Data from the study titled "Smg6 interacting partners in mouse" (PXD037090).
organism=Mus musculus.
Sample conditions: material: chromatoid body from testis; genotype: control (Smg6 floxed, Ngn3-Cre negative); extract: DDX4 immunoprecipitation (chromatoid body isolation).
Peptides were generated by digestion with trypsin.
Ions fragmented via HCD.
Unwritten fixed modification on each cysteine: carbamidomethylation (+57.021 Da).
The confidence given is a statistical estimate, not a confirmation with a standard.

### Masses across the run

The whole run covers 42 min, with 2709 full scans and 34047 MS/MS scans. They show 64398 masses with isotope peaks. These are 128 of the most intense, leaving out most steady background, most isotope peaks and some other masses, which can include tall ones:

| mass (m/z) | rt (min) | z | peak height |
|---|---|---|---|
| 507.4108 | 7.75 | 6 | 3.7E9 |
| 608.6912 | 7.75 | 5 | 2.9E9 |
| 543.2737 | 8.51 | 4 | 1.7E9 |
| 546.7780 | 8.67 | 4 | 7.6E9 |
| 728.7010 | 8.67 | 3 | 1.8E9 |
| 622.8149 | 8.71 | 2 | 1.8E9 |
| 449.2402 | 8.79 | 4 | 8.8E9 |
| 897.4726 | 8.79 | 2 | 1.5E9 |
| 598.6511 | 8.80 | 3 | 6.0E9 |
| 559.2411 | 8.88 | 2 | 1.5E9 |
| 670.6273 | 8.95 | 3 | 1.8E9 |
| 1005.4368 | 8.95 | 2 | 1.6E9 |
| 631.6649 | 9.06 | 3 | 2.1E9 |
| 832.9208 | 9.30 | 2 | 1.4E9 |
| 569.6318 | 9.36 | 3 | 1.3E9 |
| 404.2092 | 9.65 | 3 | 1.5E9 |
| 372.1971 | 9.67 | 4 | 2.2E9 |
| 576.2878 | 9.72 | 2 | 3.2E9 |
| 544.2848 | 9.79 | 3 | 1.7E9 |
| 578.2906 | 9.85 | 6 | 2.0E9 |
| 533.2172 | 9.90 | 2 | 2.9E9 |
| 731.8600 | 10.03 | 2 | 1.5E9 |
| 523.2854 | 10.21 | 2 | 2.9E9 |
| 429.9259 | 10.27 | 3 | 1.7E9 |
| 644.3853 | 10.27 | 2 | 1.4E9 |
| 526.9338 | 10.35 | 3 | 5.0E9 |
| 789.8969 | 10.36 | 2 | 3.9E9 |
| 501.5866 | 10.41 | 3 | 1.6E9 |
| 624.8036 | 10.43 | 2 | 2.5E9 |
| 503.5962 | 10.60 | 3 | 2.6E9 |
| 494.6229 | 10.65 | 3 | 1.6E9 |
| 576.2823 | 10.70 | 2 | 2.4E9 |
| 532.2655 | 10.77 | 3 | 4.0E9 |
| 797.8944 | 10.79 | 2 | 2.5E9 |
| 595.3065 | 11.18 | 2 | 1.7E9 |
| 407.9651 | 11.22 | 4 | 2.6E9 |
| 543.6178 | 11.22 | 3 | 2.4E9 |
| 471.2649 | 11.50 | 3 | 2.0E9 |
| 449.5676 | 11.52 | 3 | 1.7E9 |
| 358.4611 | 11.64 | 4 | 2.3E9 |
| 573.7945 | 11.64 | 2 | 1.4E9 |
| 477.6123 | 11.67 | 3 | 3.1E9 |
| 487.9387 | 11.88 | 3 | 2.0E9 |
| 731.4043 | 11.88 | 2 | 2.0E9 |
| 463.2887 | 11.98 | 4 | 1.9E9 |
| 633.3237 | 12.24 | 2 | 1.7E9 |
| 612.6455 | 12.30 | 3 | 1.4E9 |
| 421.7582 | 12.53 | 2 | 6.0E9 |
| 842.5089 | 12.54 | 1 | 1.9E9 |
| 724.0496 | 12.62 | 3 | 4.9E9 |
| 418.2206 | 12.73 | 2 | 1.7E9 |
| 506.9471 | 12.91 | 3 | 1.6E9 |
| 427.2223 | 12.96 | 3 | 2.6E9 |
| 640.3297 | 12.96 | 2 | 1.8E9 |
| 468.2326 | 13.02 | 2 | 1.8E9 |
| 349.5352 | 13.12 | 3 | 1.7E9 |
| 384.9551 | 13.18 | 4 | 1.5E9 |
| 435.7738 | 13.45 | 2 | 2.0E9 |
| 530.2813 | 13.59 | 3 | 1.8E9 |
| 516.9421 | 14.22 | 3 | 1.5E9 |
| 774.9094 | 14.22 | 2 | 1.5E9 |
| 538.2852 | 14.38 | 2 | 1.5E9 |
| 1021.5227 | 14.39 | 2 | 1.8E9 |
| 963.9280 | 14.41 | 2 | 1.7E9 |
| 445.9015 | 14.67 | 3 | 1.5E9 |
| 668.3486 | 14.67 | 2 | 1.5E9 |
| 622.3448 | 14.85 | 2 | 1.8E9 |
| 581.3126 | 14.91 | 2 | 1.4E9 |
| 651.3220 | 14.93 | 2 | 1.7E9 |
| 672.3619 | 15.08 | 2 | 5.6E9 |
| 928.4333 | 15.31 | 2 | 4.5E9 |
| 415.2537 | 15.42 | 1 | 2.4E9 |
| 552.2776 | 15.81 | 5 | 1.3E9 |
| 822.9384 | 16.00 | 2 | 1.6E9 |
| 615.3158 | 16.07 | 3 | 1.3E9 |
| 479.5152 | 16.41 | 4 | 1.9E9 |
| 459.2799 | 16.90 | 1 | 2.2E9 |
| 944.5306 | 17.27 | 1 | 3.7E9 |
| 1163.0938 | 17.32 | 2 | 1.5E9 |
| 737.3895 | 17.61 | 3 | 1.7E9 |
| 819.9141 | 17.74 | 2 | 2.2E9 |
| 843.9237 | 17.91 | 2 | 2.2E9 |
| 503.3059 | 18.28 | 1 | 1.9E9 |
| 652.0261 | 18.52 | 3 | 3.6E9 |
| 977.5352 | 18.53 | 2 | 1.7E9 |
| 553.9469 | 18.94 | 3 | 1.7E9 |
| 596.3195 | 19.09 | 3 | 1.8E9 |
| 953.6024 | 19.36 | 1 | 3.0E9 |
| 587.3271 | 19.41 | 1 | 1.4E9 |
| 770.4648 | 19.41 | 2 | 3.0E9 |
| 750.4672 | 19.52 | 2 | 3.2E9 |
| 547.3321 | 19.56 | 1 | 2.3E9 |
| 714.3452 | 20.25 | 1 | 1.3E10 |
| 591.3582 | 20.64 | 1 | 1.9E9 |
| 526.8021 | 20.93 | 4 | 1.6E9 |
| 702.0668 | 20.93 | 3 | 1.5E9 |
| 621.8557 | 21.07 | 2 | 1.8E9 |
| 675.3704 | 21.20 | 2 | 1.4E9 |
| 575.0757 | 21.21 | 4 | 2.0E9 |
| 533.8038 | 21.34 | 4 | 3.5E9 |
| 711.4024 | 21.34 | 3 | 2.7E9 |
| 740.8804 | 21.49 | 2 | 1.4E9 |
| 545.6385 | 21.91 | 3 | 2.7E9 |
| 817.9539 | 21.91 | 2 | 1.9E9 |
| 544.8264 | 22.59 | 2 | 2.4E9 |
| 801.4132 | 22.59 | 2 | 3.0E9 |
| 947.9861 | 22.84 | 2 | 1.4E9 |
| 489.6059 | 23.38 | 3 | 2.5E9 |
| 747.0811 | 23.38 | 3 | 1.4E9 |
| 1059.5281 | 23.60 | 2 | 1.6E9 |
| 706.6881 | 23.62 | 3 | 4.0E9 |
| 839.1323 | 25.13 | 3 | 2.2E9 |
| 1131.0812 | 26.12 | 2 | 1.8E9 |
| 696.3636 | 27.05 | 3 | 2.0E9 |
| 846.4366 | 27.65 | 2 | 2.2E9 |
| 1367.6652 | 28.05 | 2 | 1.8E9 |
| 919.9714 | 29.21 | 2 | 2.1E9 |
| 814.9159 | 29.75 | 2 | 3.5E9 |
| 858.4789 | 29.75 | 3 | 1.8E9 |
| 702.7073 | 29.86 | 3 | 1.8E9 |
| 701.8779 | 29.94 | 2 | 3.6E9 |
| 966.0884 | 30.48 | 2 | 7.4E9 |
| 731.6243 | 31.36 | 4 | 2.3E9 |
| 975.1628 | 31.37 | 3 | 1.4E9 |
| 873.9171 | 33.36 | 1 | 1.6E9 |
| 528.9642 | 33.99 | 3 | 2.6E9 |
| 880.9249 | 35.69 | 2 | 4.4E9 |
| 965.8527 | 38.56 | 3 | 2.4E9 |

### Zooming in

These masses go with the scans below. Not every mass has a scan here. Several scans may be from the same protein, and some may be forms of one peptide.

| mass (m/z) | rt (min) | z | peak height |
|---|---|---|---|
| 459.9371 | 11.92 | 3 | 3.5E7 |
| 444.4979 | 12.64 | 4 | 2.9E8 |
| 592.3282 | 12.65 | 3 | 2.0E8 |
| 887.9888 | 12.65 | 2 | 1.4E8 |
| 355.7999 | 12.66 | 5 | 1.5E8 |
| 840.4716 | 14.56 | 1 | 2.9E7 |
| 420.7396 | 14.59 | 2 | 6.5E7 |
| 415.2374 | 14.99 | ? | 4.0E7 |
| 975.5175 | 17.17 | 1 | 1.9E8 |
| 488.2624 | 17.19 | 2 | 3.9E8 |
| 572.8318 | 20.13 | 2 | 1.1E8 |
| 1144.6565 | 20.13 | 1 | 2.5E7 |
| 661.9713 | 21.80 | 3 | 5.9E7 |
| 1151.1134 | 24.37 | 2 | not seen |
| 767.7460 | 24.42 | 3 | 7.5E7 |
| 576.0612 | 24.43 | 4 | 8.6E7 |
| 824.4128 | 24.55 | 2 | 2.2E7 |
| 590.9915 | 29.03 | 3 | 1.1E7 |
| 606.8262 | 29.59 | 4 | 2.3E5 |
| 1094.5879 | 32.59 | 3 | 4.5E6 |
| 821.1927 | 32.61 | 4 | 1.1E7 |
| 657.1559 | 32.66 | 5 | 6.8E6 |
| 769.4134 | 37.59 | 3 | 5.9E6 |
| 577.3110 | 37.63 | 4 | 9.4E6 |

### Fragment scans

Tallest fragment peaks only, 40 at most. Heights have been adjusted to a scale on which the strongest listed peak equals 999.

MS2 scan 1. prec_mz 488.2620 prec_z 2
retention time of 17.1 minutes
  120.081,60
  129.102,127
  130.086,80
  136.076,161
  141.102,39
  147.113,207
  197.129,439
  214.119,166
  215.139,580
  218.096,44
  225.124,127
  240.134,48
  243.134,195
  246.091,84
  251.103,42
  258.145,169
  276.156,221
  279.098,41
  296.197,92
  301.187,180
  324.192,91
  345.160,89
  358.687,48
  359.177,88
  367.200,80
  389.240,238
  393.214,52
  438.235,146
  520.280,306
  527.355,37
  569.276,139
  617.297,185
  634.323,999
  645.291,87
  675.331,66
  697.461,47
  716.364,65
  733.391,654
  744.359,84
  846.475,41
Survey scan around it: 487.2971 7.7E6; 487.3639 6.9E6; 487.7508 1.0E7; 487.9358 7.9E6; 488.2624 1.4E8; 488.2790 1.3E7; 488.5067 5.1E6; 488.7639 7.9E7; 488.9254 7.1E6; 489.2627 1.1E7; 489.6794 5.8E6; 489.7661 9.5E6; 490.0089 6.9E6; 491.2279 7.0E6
Possible peptides:
1) ELVNMLEK (high, 99%)
Protein: Piwi-like protein 2 (Piwil2, Q8CDG1) (or a close relative)
Matched peaks: 147.113 is y(1) +K; 276.156 is y(2) +E; 389.240 is y(3) +L; 520.280 is y(4) +M; 634.323 is y(5) +N; 733.391 is y(6) +V; 367.200 is y(6) 2+; 846.475 is y(7) +L; 243.134 is b(2) +EL; 129.102 is y(1)-H2O; 130.086 is y(1)-NH3; 258.145 is y(2)-H2O; 617.297 is y(5)-NH3; 716.364 is y(6)-NH3; 358.687 is y(6)-NH3 2+; 225.124 is b(2)-H2O; 324.192 is b(3)-H2O; 438.235 is b(4)-H2O; 569.276 is b(5)-H2O; 215.139 is a(2); 214.119 is internal-VN; 218.096 is internal-NM-CO; 246.091 is internal-NM; 345.160 is internal-VNM; 359.177 is internal-NML

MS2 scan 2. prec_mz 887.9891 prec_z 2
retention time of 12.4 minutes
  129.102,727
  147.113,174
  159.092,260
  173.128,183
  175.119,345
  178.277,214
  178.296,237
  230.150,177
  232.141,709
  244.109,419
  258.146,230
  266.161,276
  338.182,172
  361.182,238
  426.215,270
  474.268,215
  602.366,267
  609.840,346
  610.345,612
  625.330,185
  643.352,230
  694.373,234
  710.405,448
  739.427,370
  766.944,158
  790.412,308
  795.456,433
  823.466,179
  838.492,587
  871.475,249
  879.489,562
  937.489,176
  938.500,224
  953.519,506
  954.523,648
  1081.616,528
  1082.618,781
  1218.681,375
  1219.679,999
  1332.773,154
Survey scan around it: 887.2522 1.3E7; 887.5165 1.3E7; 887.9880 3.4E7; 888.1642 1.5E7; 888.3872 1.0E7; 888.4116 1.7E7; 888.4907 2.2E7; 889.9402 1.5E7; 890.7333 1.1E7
Possible peptides:
1) WGLSLHKDVHKIEGR (high, 99%)
Protein: Piwi-like protein 2 (Piwil2, Q8CDG1)
Matched peaks: 175.119 is y(1) +R; 232.141 is y(2) +G; 361.182 is y(3) +E; 474.268 is y(4) +I; 602.366 is y(5) +K; 739.427 is y(6) +H; 838.492 is y(7) +V; 953.519 is y(8) +D; 1081.616 is y(9) +K; 1218.681 is y(10) +H; 609.840 is y(10) 2+; 244.109 is b(2) +WG; 694.373 is b(6); 937.489 is b(8) +KD; 426.215 is b(4)-H2O; 258.146 is internal-GLS; 266.161 is internal-HK; 338.182 is internal-SLH; 159.092 is Imm-W

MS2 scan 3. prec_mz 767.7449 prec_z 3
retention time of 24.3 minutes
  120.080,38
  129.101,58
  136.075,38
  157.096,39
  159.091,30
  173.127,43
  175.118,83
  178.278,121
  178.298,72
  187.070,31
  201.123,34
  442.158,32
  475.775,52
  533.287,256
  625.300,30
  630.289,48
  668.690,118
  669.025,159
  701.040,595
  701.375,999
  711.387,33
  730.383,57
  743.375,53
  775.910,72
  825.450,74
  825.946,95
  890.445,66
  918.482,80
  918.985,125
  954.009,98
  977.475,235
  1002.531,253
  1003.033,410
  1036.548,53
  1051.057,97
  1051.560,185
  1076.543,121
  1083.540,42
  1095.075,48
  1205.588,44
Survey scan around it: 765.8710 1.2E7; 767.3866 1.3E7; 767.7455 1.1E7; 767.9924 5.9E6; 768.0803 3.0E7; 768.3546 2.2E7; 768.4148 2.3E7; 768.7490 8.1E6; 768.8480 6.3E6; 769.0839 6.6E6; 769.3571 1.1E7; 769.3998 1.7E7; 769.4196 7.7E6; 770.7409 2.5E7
Possible peptides:
1) ISPPAWVELKDDRIETYIR (high, 99%)
Protein: Piwi-like protein 2 (Piwil2, Q8CDG1)
Matched peaks: 175.118 is y(1) +R; 475.775 is y(7) 2+; 533.287 is y(8) 2+ +D; 711.387 is y(11) 2+ +LKD; 775.910 is y(12) 2+ +E; 825.450 is y(13) 2+ +V; 918.482 is y(14) 2+ +W; 954.009 is y(15) 2+ +A; 1002.531 is y(16) 2+ +P; 668.690 is y(16) 3+; 1051.057 is y(17) 2+ +P; 701.040 is y(17) 3+; 201.123 is b(2) +IS; 173.127 is a(2); 136.075 is Imm-Y; 159.091 is Imm-W; 669.025 is y(16) 3+ isotope; 701.375 is y(17) 3+ isotope; 825.946 is y(13) 2+ isotope; 918.985 is y(14) 2+ isotope; 1003.033 is y(16) 2+ isotope; 1051.560 is y(17) 2+ isotope
Looks chimeric with: ADGSEVSFLEYYR (2+), giving 187.070 is b(2); 630.289 is y(4); 743.375 is y(5); 890.445 is y(6); 977.475 is y(7); 1076.543 is y(8); 1205.588 is y(9)

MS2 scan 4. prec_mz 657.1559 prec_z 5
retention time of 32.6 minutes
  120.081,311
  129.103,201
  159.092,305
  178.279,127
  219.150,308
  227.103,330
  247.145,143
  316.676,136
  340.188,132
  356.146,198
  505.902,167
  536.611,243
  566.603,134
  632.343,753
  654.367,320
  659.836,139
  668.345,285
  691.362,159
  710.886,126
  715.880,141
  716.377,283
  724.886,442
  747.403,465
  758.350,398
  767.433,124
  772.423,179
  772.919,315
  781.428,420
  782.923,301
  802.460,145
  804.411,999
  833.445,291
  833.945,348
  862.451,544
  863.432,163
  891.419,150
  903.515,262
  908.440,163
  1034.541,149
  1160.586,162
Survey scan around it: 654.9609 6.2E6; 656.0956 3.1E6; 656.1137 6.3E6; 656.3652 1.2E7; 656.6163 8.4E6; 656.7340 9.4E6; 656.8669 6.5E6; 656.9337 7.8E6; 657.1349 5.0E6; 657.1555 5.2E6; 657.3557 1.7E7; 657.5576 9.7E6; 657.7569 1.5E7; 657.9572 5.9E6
Possible peptides:
1) QNNHGMLLKGEILLLPELSFMTGIPEKMK (fairly high, 90%)
Protein: Piwi-like protein 2 (Piwil2, Q8CDG1)
Matched peaks: 632.343 is y(5); 316.676 is y(5) 2+; 1034.541 is y(9); 691.362 is y(12) 2+ +LSF; 804.411 is y(14) 2+ +PE; 536.611 is y(14) 3+; 908.440 is b(8); 668.345 is b(12) 2+; 724.886 is b(13) 2+ +L; 781.428 is b(14) 2+ +L; 129.103 is y(1)-H2O; 891.419 is b(8)-NH3; 659.836 is b(12)-NH3 2+; 715.880 is b(13)-H2O 2+; 716.377 is b(13)-NH3 2+; 772.423 is b(14)-H2O 2+; 772.919 is b(14)-NH3 2+; 227.103 is internal-PE; 340.188 is internal-LPE; 120.081 is Imm-F

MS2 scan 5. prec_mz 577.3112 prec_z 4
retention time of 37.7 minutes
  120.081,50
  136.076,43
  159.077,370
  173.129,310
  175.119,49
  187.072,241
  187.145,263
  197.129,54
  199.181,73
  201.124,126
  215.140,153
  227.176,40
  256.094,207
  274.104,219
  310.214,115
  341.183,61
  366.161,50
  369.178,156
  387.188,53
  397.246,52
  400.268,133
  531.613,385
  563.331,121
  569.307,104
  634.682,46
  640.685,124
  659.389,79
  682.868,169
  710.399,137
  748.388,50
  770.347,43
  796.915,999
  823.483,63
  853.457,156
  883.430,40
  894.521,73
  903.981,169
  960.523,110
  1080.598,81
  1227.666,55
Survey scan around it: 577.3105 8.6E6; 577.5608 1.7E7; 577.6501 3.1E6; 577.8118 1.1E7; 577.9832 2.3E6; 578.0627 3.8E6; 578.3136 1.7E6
Possible peptides:
1) DASILTIPMHFWALFYPKR (high, 99%)
Protein: Piwi-like protein 2 (Piwil2, Q8CDG1)
Matched peaks: 175.119 is y(1) +R; 400.268 is y(3) +PK; 563.331 is y(4) +Y; 710.399 is y(5) +F; 823.483 is y(6) +L; 894.521 is y(7) +A; 1080.598 is y(8) +W; 1227.666 is y(9) +F; 682.868 is y(10) 2+ +H; 748.388 is y(11) 2+ +M; 796.915 is y(12) 2+ +P; 531.613 is y(12) 3+; 853.457 is y(13) 2+ +I; 569.307 is y(13) 3+; 903.981 is y(14) 2+ +T; 960.523 is y(15) 2+ +L; 640.685 is y(15) 3+; 187.072 is b(2) +DA; 274.104 is b(3) +S; 387.188 is b(4) +I; 256.094 is b(3)-H2O; 369.178 is b(4)-H2O; 159.077 is a(2); 173.129 is internal-SI-CO; 187.145 is internal-LT-CO; 197.129 is internal-LT-H2O; 199.181 is internal-IL-CO; 201.124 is internal-SI; 215.140 is internal-LT; 227.176 is internal-IL; 366.161 is internal-PMH; 770.347 is internal-PMHFWA; 120.081 is Imm-F; 136.076 is Imm-Y

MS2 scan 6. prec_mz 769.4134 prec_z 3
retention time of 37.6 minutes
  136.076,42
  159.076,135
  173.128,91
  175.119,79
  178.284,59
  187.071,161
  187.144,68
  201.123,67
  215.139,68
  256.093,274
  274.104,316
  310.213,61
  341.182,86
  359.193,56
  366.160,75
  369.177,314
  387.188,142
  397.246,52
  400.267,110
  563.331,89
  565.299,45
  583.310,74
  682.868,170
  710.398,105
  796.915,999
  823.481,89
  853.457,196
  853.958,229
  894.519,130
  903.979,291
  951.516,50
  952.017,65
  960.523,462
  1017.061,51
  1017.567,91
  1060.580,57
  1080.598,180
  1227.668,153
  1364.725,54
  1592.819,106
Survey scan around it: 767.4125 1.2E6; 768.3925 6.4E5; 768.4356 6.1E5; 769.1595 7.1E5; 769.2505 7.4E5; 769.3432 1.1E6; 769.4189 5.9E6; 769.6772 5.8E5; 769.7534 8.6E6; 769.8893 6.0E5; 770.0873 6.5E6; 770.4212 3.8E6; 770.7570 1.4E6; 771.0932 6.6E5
The same neutral mass as scan 5, in a different charge state and at about the same time. Shared peaks include scan 5's y(7), y(8), y(9), y(10) 2+, y(12) 2+, y(13) 2+, y(14) 2+ and y(15) 2+.
Possible peptides:
1) DASILTIPMHFWALFYPKR (high, 99%)
Protein: Piwi-like protein 2 (Piwil2, Q8CDG1)
Matched peaks: 175.119 is y(1) +R; 400.267 is y(3) +PK; 563.331 is y(4) +Y; 710.398 is y(5) +F; 823.481 is y(6) +L; 894.519 is y(7) +A; 1080.598 is y(8) +W; 1227.668 is y(9) +F; 1364.725 is y(10) +H; 682.868 is y(10) 2+; 1592.819 is y(12) +PM; 796.915 is y(12) 2+; 853.457 is y(13) 2+ +I; 903.979 is y(14) 2+ +T; 960.523 is y(15) 2+ +L; 1017.061 is y(16) 2+ +I; 1060.580 is y(17) 2+ +S; 187.071 is b(2) +DA; 274.104 is b(3) +S; 387.188 is b(4) +I; 951.516 is y(15)-H2O 2+; 952.017 is y(15)-NH3 2+; 256.093 is b(3)-H2O; 369.177 is b(4)-H2O; 583.310 is b(6)-H2O; 159.076 is a(2); 359.193 is a(4); 173.128 is internal-SI-CO; 187.144 is internal-LT-CO; 201.123 is internal-SI; 215.139 is internal-LT; 366.160 is internal-PMH; 136.076 is Imm-Y; 853.958 is y(13) 2+ isotope; 1017.567 is y(16) 2+ isotope

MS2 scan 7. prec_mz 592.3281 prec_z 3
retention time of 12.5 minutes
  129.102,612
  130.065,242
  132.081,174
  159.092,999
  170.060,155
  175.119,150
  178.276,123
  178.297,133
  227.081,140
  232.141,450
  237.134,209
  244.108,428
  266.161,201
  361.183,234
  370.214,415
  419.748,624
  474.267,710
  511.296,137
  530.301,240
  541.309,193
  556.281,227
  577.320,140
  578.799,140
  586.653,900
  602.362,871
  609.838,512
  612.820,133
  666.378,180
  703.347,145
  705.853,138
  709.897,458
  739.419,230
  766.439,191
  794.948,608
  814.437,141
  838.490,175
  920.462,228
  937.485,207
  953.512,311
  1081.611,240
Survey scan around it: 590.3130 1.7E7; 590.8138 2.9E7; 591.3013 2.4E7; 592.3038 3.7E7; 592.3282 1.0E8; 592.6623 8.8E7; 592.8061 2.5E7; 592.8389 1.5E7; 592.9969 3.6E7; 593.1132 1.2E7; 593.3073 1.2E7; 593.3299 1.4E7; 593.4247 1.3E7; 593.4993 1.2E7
Same neutral mass as scan 2, in a different charge state and at about the same time. Recurring here: scan 2's y(3), y(4), y(5), y(6), y(7), y(8), y(9) and y(10) 2+.
Possible peptides:
1) WGLSLHKDVHKIEGR (high, 99%)
Protein: Piwi-like protein 2 (Piwil2, Q8CDG1)
Matched peaks: 175.119 is y(1) +R; 232.141 is y(2) +G; 361.183 is y(3) +E; 474.267 is y(4) +I; 602.362 is y(5) +K; 739.419 is y(6) +H; 370.214 is y(6) 2+; 838.490 is y(7) +V; 419.748 is y(7) 2+; 953.512 is y(8) +D; 1081.611 is y(9) +K; 541.309 is y(9) 2+; 609.838 is y(10) 2+ +H; 666.378 is y(11) 2+ +L; 709.897 is y(12) 2+ +S; 766.439 is y(13) 2+ +L; 511.296 is y(13) 3+; 794.948 is y(14) 2+ +G; 530.301 is y(14) 3+; 244.108 is b(2) +WG; 937.485 is b(8); 920.462 is b(8)-NH3; 578.799 is b(10)-NH3 2+; 586.653 is p-NH3 3+; 237.134 is internal-VH; 266.161 is internal-HK; 159.092 is Imm-W

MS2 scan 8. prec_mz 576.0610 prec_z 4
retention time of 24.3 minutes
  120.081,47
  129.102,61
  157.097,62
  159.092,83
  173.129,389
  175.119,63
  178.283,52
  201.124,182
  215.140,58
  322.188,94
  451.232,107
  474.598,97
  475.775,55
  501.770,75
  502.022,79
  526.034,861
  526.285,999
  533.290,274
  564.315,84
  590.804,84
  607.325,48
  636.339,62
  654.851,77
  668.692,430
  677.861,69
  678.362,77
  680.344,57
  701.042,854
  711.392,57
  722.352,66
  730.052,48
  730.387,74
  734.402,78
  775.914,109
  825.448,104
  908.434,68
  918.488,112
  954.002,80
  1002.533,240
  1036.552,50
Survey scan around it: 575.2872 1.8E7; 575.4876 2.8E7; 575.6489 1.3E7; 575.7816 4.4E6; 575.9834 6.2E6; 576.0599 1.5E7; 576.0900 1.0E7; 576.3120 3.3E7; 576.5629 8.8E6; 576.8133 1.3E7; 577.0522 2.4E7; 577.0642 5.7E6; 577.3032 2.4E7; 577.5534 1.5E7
Same neutral mass as scan 3, at another charge and at about the same time. The peaks in common include scan 3's y(11) 2+, y(12) 2+, y(13) 2+, y(14) 2+, y(15) 2+, y(16) 2+, y(16) 3+ and y(17) 3+.
Possible peptides:
1) ISPPAWVELKDDRIETYIR (high, 99%)
Protein: Piwi-like protein 2 (Piwil2, Q8CDG1)
Matched peaks: 175.119 is y(1) +R; 475.775 is y(7) 2+; 533.290 is y(8) 2+ +D; 590.804 is y(9) 2+ +D; 654.851 is y(10) 2+ +K; 711.392 is y(11) 2+ +L; 474.598 is y(11) 3+; 775.914 is y(12) 2+ +E; 825.448 is y(13) 2+ +V; 918.488 is y(14) 2+ +W; 954.002 is y(15) 2+ +A; 636.339 is y(15) 3+; 1002.533 is y(16) 2+ +P; 668.692 is y(16) 3+; 501.770 is y(16) 4+; 701.042 is y(17) 3+ +P; 526.034 is y(17) 4+; 730.052 is y(18) 3+ +S; 201.124 is b(2) +IS; 173.129 is a(2); 680.344 is internal-PPAWVE; 159.092 is Imm-W; 502.022 is y(16) 4+ isotope; 526.285 is y(17) 4+ isotope; 730.387 is y(18) 3+ isotope

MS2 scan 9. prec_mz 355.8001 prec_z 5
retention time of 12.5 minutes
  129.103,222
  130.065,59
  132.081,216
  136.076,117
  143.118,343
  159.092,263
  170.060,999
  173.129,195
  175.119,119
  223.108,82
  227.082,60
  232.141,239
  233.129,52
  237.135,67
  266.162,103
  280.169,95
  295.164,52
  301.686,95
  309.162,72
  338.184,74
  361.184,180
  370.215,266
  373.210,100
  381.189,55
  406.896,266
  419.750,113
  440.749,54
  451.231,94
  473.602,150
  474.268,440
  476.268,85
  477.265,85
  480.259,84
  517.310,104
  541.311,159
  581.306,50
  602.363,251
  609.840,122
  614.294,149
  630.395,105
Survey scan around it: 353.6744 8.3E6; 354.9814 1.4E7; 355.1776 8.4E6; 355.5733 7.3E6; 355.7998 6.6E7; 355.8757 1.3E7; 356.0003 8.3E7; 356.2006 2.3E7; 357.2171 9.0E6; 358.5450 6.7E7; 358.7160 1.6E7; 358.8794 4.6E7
Same neutral mass as scan 2, at another charge and at about the same time. The peaks in common include scan 2's y(1), y(2), y(3), y(4), y(5) and y(10) 2+.
Possible peptides:
1) WGLSLHKDVHKIEGR (high, 99%)
Protein: Piwi-like protein 2 (Piwil2, Q8CDG1)
Matched peaks: 175.119 is y(1) +R; 232.141 is y(2) +G; 361.184 is y(3) +E; 474.268 is y(4) +I; 602.363 is y(5) +K; 301.686 is y(5) 2+; 370.215 is y(6) 2+ +H; 419.750 is y(7) 2+ +V; 280.169 is y(7) 3+; 477.265 is y(8) 2+ +D; 541.311 is y(9) 2+ +K; 609.840 is y(10) 2+ +H; 406.896 is y(10) 3+; 473.602 is y(12) 3+ +SL; 237.135 is internal-VH; 266.162 is internal-HK; 338.184 is internal-SLH; 381.189 is internal-HKD; 480.259 is internal-HKDV; 159.092 is Imm-W

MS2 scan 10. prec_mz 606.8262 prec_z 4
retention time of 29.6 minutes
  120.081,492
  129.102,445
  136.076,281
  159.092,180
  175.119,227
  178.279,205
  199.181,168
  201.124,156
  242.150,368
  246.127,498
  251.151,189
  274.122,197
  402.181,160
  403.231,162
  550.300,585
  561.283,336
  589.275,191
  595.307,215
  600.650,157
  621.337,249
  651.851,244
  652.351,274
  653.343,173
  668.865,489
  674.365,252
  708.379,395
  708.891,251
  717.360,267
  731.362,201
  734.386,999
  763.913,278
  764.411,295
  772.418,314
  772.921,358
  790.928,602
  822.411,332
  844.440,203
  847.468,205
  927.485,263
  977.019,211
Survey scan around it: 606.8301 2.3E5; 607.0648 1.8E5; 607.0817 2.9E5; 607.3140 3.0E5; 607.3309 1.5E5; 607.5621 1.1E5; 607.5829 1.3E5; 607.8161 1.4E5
Possible peptides:
1) IQMVVCIIMGTRDDLYGAIKK (fairly high, 90%)
Protein: Piwi-like protein 2 (Piwil2, Q8CDG1)
Matched peaks: 668.865 is y(12) 2+; 734.386 is y(13) 2+ +M; 790.928 is y(14) 2+ +I; 847.468 is y(15) 2+ +I; 927.485 is y(16) 2+ +C; 977.019 is y(17) 2+ +V; 242.150 is b(2) +IQ; 731.362 is b(6); 844.440 is b(7) +I; 129.102 is y(1)-H2O; 136.076 is Imm-Y

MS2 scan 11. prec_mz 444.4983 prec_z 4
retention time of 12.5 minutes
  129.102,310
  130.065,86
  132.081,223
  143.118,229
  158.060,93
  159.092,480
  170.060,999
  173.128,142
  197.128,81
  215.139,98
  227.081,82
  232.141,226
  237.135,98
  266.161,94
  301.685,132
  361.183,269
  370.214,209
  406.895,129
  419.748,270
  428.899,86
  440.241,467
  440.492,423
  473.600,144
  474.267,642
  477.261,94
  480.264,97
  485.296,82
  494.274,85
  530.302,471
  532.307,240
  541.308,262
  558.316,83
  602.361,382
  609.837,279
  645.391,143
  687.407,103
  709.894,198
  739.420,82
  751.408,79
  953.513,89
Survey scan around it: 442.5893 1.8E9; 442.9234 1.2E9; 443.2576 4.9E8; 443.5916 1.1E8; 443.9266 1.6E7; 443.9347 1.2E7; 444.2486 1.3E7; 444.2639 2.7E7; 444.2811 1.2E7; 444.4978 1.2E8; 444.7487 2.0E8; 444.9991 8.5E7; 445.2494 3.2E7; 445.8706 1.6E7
Same neutral mass as scan 9, at another charge and at about the same time. The peaks in common include scan 9's y(5) 2+, y(6) 2+, y(7) 2+, y(8) 2+, y(9) 2+, y(10) 2+, y(10) 3+ and y(12) 3+.
Possible peptides:
1) WGLSLHKDVHKIEGR (high, 99%)
Protein: Piwi-like protein 2 (Piwil2, Q8CDG1)
Matched peaks: 232.141 is y(2) +GR; 361.183 is y(3) +E; 474.267 is y(4) +I; 602.361 is y(5) +K; 301.685 is y(5) 2+; 739.420 is y(6) +H; 370.214 is y(6) 2+; 419.748 is y(7) 2+ +V; 953.513 is y(8) +D; 477.261 is y(8) 2+; 541.308 is y(9) 2+ +K; 609.837 is y(10) 2+ +H; 406.895 is y(10) 3+; 709.894 is y(12) 2+ +SL; 473.600 is y(12) 3+; 530.302 is y(14) 3+ +GL; 532.307 is y(9)-H2O 2+; 440.241 is p-NH3 4+; 237.135 is internal-VH; 266.161 is internal-HK; 494.274 is internal-LHKD; 159.092 is Imm-W; 440.492 is p-NH3 4+ isotope

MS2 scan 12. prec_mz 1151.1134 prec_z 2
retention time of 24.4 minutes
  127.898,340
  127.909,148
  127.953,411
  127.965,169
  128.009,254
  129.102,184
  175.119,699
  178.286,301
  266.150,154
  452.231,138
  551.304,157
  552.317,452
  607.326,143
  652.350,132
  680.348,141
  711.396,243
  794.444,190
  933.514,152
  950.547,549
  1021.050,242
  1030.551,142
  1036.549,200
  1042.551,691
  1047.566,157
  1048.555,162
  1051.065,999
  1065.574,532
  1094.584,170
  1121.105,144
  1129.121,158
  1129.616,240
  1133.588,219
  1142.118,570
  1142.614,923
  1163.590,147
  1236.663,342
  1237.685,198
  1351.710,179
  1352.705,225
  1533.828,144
Same neutral mass as scan 3, in a different charge state and at about the same time. The peaks in common include scan 3's y(1), y(11) 2+ and y(17) 2+.
Possible peptides:
1) ISPPAWVELKDDRIETYIR (high, 99%)
Protein: Piwi-like protein 2 (Piwil2, Q8CDG1)
Matched peaks: 175.119 is y(1) +R; 552.317 is y(4) +TYI; 794.444 is y(6) +IE; 950.547 is y(7) +R; 1065.574 is y(8) +D; 711.396 is y(11) 2+ +LKD; 1051.065 is y(17) 2+; 1094.584 is y(18) 2+ +S; 652.350 is b(6); 1236.663 is b(11); 1351.710 is b(12) +D; 933.514 is y(7)-NH3; 1047.566 is y(8)-H2O; 1048.555 is y(8)-NH3; 1042.551 is y(17)-NH3 2+; 1142.118 is p-H2O 2+; 1142.614 is p-NH3 2+; 266.150 is internal-PPA; 452.231 is internal-PPAW; 551.304 is internal-PPAWV; 680.348 is internal-PPAWVE; 1352.705 is b(12) isotope

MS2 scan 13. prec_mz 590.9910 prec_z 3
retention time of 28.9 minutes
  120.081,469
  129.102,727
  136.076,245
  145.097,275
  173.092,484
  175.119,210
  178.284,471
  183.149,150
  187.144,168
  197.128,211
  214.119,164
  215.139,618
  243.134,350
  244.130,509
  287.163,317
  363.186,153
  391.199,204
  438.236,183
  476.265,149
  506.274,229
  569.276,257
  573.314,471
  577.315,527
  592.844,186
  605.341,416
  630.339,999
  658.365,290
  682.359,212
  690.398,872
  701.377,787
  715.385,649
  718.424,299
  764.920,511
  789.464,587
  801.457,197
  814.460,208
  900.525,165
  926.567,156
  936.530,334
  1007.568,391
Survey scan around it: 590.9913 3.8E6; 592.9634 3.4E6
Possible peptides:
1) ELVNMLEKIAGPIGMR (high, 99%)
Protein: Piwi-like protein 2 (Piwil2, Q8CDG1)
Matched peaks: 175.119 is y(1) +R; 476.265 is y(4) +IGM; 573.314 is y(5) +P; 287.163 is y(5) 2+; 630.339 is y(6) +G; 701.377 is y(7) +A; 814.460 is y(8) +I; 592.844 is y(11) 2+ +LEK; 658.365 is y(12) 2+ +M; 715.385 is y(13) 2+ +N; 764.920 is y(14) 2+ +V; 243.134 is b(2) +EL; 438.236 is b(4)-H2O; 569.276 is b(5)-H2O; 682.359 is b(6)-H2O; 215.139 is a(2); 214.119 is internal-VN
Looks chimeric with: TAAFVLAMLSR (2+), giving 173.092 is b(2); 244.130 is b(3); 391.199 is b(4); 506.274 is y(4); 577.315 is y(5); 690.398 is y(6); 789.464 is y(7); 936.530 is y(8); 1007.568 is y(9)

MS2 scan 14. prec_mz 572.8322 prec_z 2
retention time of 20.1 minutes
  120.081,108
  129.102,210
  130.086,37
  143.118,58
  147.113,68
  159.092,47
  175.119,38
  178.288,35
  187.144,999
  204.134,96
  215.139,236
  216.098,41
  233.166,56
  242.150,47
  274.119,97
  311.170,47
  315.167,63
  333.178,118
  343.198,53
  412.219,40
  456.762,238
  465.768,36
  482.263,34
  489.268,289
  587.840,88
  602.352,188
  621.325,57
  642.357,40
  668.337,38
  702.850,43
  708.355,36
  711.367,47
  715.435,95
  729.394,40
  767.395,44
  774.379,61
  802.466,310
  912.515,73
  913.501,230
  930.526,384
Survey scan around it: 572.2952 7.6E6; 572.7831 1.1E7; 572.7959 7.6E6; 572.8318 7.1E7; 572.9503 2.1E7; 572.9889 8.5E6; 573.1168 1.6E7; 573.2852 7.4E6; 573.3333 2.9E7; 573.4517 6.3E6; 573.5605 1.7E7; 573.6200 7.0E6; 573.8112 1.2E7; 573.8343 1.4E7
Possible peptides:
1) TIQSLLGVEGK (high, 99%)
Protein: Piwi-like protein 2 (Piwil2, Q8CDG1)
Matched peaks: 147.113 is y(1) +K; 204.134 is y(2) +G; 333.178 is y(3) +E; 489.268 is y(5) +GV; 602.352 is y(6) +L; 715.435 is y(7) +L; 802.466 is y(8) +S; 930.526 is y(9) +Q; 465.768 is y(9) 2+; 215.139 is b(2) +TI; 343.198 is b(3) +Q; 129.102 is y(1)-H2O; 130.086 is y(1)-NH3; 315.167 is y(3)-H2O; 912.515 is y(9)-H2O; 913.501 is y(9)-NH3; 456.762 is y(9)-H2O 2+; 412.219 is b(4)-H2O; 187.144 is a(2); 216.098 is internal-QS; 242.150 is internal-IQ

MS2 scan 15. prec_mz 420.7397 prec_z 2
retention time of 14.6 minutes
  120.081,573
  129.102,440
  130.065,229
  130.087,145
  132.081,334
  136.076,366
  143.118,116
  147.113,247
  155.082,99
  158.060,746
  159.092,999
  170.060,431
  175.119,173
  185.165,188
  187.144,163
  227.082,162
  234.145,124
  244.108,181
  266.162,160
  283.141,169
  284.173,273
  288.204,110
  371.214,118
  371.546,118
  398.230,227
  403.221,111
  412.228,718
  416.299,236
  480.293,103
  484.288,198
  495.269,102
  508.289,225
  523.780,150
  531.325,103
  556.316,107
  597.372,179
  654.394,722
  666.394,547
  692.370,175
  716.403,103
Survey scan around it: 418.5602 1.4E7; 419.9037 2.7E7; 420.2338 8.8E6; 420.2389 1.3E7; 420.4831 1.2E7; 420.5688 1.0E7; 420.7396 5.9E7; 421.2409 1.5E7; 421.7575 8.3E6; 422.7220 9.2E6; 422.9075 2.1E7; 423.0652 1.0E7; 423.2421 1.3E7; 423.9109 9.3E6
Possible peptides:
1) WGLSLHK (high, 99%)
Protein: Piwi-like protein 2 (Piwil2, Q8CDG1)
Matched peaks: 147.113 is y(1) +K; 284.173 is y(2) +H; 484.288 is y(4) +SL; 597.372 is y(5) +L; 654.394 is y(6) +G; 244.108 is b(2) +WG; 129.102 is y(1)-H2O; 130.087 is y(1)-NH3; 266.162 is y(2)-H2O; 412.228 is p-NH3 2+; 159.092 is Imm-W

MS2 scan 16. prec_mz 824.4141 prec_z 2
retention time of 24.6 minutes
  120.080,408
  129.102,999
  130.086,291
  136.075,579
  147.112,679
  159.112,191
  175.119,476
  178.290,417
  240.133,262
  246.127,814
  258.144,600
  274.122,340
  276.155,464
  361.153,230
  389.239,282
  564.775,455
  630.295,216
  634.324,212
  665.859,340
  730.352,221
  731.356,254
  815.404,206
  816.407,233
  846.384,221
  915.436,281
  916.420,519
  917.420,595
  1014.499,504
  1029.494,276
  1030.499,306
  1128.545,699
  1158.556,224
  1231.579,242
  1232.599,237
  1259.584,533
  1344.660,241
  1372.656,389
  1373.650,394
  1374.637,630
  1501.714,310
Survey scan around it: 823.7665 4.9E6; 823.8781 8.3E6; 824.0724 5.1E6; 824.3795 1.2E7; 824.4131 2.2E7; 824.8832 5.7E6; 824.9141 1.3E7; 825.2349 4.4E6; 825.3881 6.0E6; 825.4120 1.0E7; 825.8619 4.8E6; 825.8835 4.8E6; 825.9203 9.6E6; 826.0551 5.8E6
Compared with scan 1, this peptide measures about 672.30 Da heavier. Recurring here: scan 1's y(1), y(2), y(3) and y(5). Moved by the same mass: that scan's b(2) to 915.436 (b(8) here).
Possible peptides:
1) AMDQARELVNMLEK (high, 99%)
Protein: Piwi-like protein 2 (Piwil2, Q8CDG1)
Matched peaks: 147.112 is y(1) +K; 276.155 is y(2) +E; 389.239 is y(3) +L; 634.324 is y(5) +NM; 665.859 is y(11) 2+; 915.436 is b(8); 1014.499 is b(9) +V; 1128.545 is b(10) +N; 564.775 is b(10) 2+; 1259.584 is b(11) +M; 630.295 is b(11) 2+; 1372.656 is b(12) +L; 1501.714 is b(13) +E; 129.102 is y(1)-H2O; 130.086 is y(1)-NH3; 258.144 is y(2)-H2O; 815.404 is p-H2O 2+; 1373.650 is b(12) isotope

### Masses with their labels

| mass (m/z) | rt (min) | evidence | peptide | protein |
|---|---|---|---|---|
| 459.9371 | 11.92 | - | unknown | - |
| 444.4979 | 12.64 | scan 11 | WGLSLHKDVHKIEGR | Piwil2 |
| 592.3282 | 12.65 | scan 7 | WGLSLHKDVHKIEGR | Piwil2 |
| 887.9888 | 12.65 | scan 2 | WGLSLHKDVHKIEGR | Piwil2 |
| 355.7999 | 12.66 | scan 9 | WGLSLHKDVHKIEGR | Piwil2 |
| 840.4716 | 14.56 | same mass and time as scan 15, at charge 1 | WGLSLHK | Piwil2 |
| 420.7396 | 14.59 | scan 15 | WGLSLHK | Piwil2 |
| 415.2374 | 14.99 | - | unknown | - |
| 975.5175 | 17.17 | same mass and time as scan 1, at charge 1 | ELVNMLEK | Piwil2 (or a close relative) |
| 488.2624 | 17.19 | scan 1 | ELVNMLEK | Piwil2 (or a close relative) |
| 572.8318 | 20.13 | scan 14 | TIQSLLGVEGK | Piwil2 |
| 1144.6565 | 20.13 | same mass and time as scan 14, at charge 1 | TIQSLLGVEGK | Piwil2 |
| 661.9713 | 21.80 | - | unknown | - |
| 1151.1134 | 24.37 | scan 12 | ISPPAWVELKDDRIETYIR | Piwil2 |
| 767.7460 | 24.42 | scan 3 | ISPPAWVELKDDRIETYIR | Piwil2 |
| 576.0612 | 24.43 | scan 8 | ISPPAWVELKDDRIETYIR | Piwil2 |
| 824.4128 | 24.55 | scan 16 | AMDQARELVNMLEK | Piwil2 |
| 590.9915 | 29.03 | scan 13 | ELVNMLEKIAGPIGMR | Piwil2 |
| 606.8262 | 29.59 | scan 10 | IQMVVCIIMGTRDDLYGAIKK | Piwil2 |
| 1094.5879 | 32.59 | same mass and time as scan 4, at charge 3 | QNNHGMLLKGEILLLPELSFMTGIPEKMK | Piwil2 |
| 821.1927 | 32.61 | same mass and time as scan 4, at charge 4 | QNNHGMLLKGEILLLPELSFMTGIPEKMK | Piwil2 |
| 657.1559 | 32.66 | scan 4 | QNNHGMLLKGEILLLPELSFMTGIPEKMK | Piwil2 |
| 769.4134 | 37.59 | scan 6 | DASILTIPMHFWALFYPKR | Piwil2 |
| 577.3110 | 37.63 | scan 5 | DASILTIPMHFWALFYPKR | Piwil2 |

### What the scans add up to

- Scans 1, 2, 3, 4, 5, 6, 7, 8, 9, 10, 11, 12, 13, 14, 15 and 16: 10 peptides of Piwi-like protein 2 (Piwil2, Q8CDG1). These scans cover residues 478-506, 550-564 and 593-684 of its 971 residues. 1 of the peptides could also come from a close relative.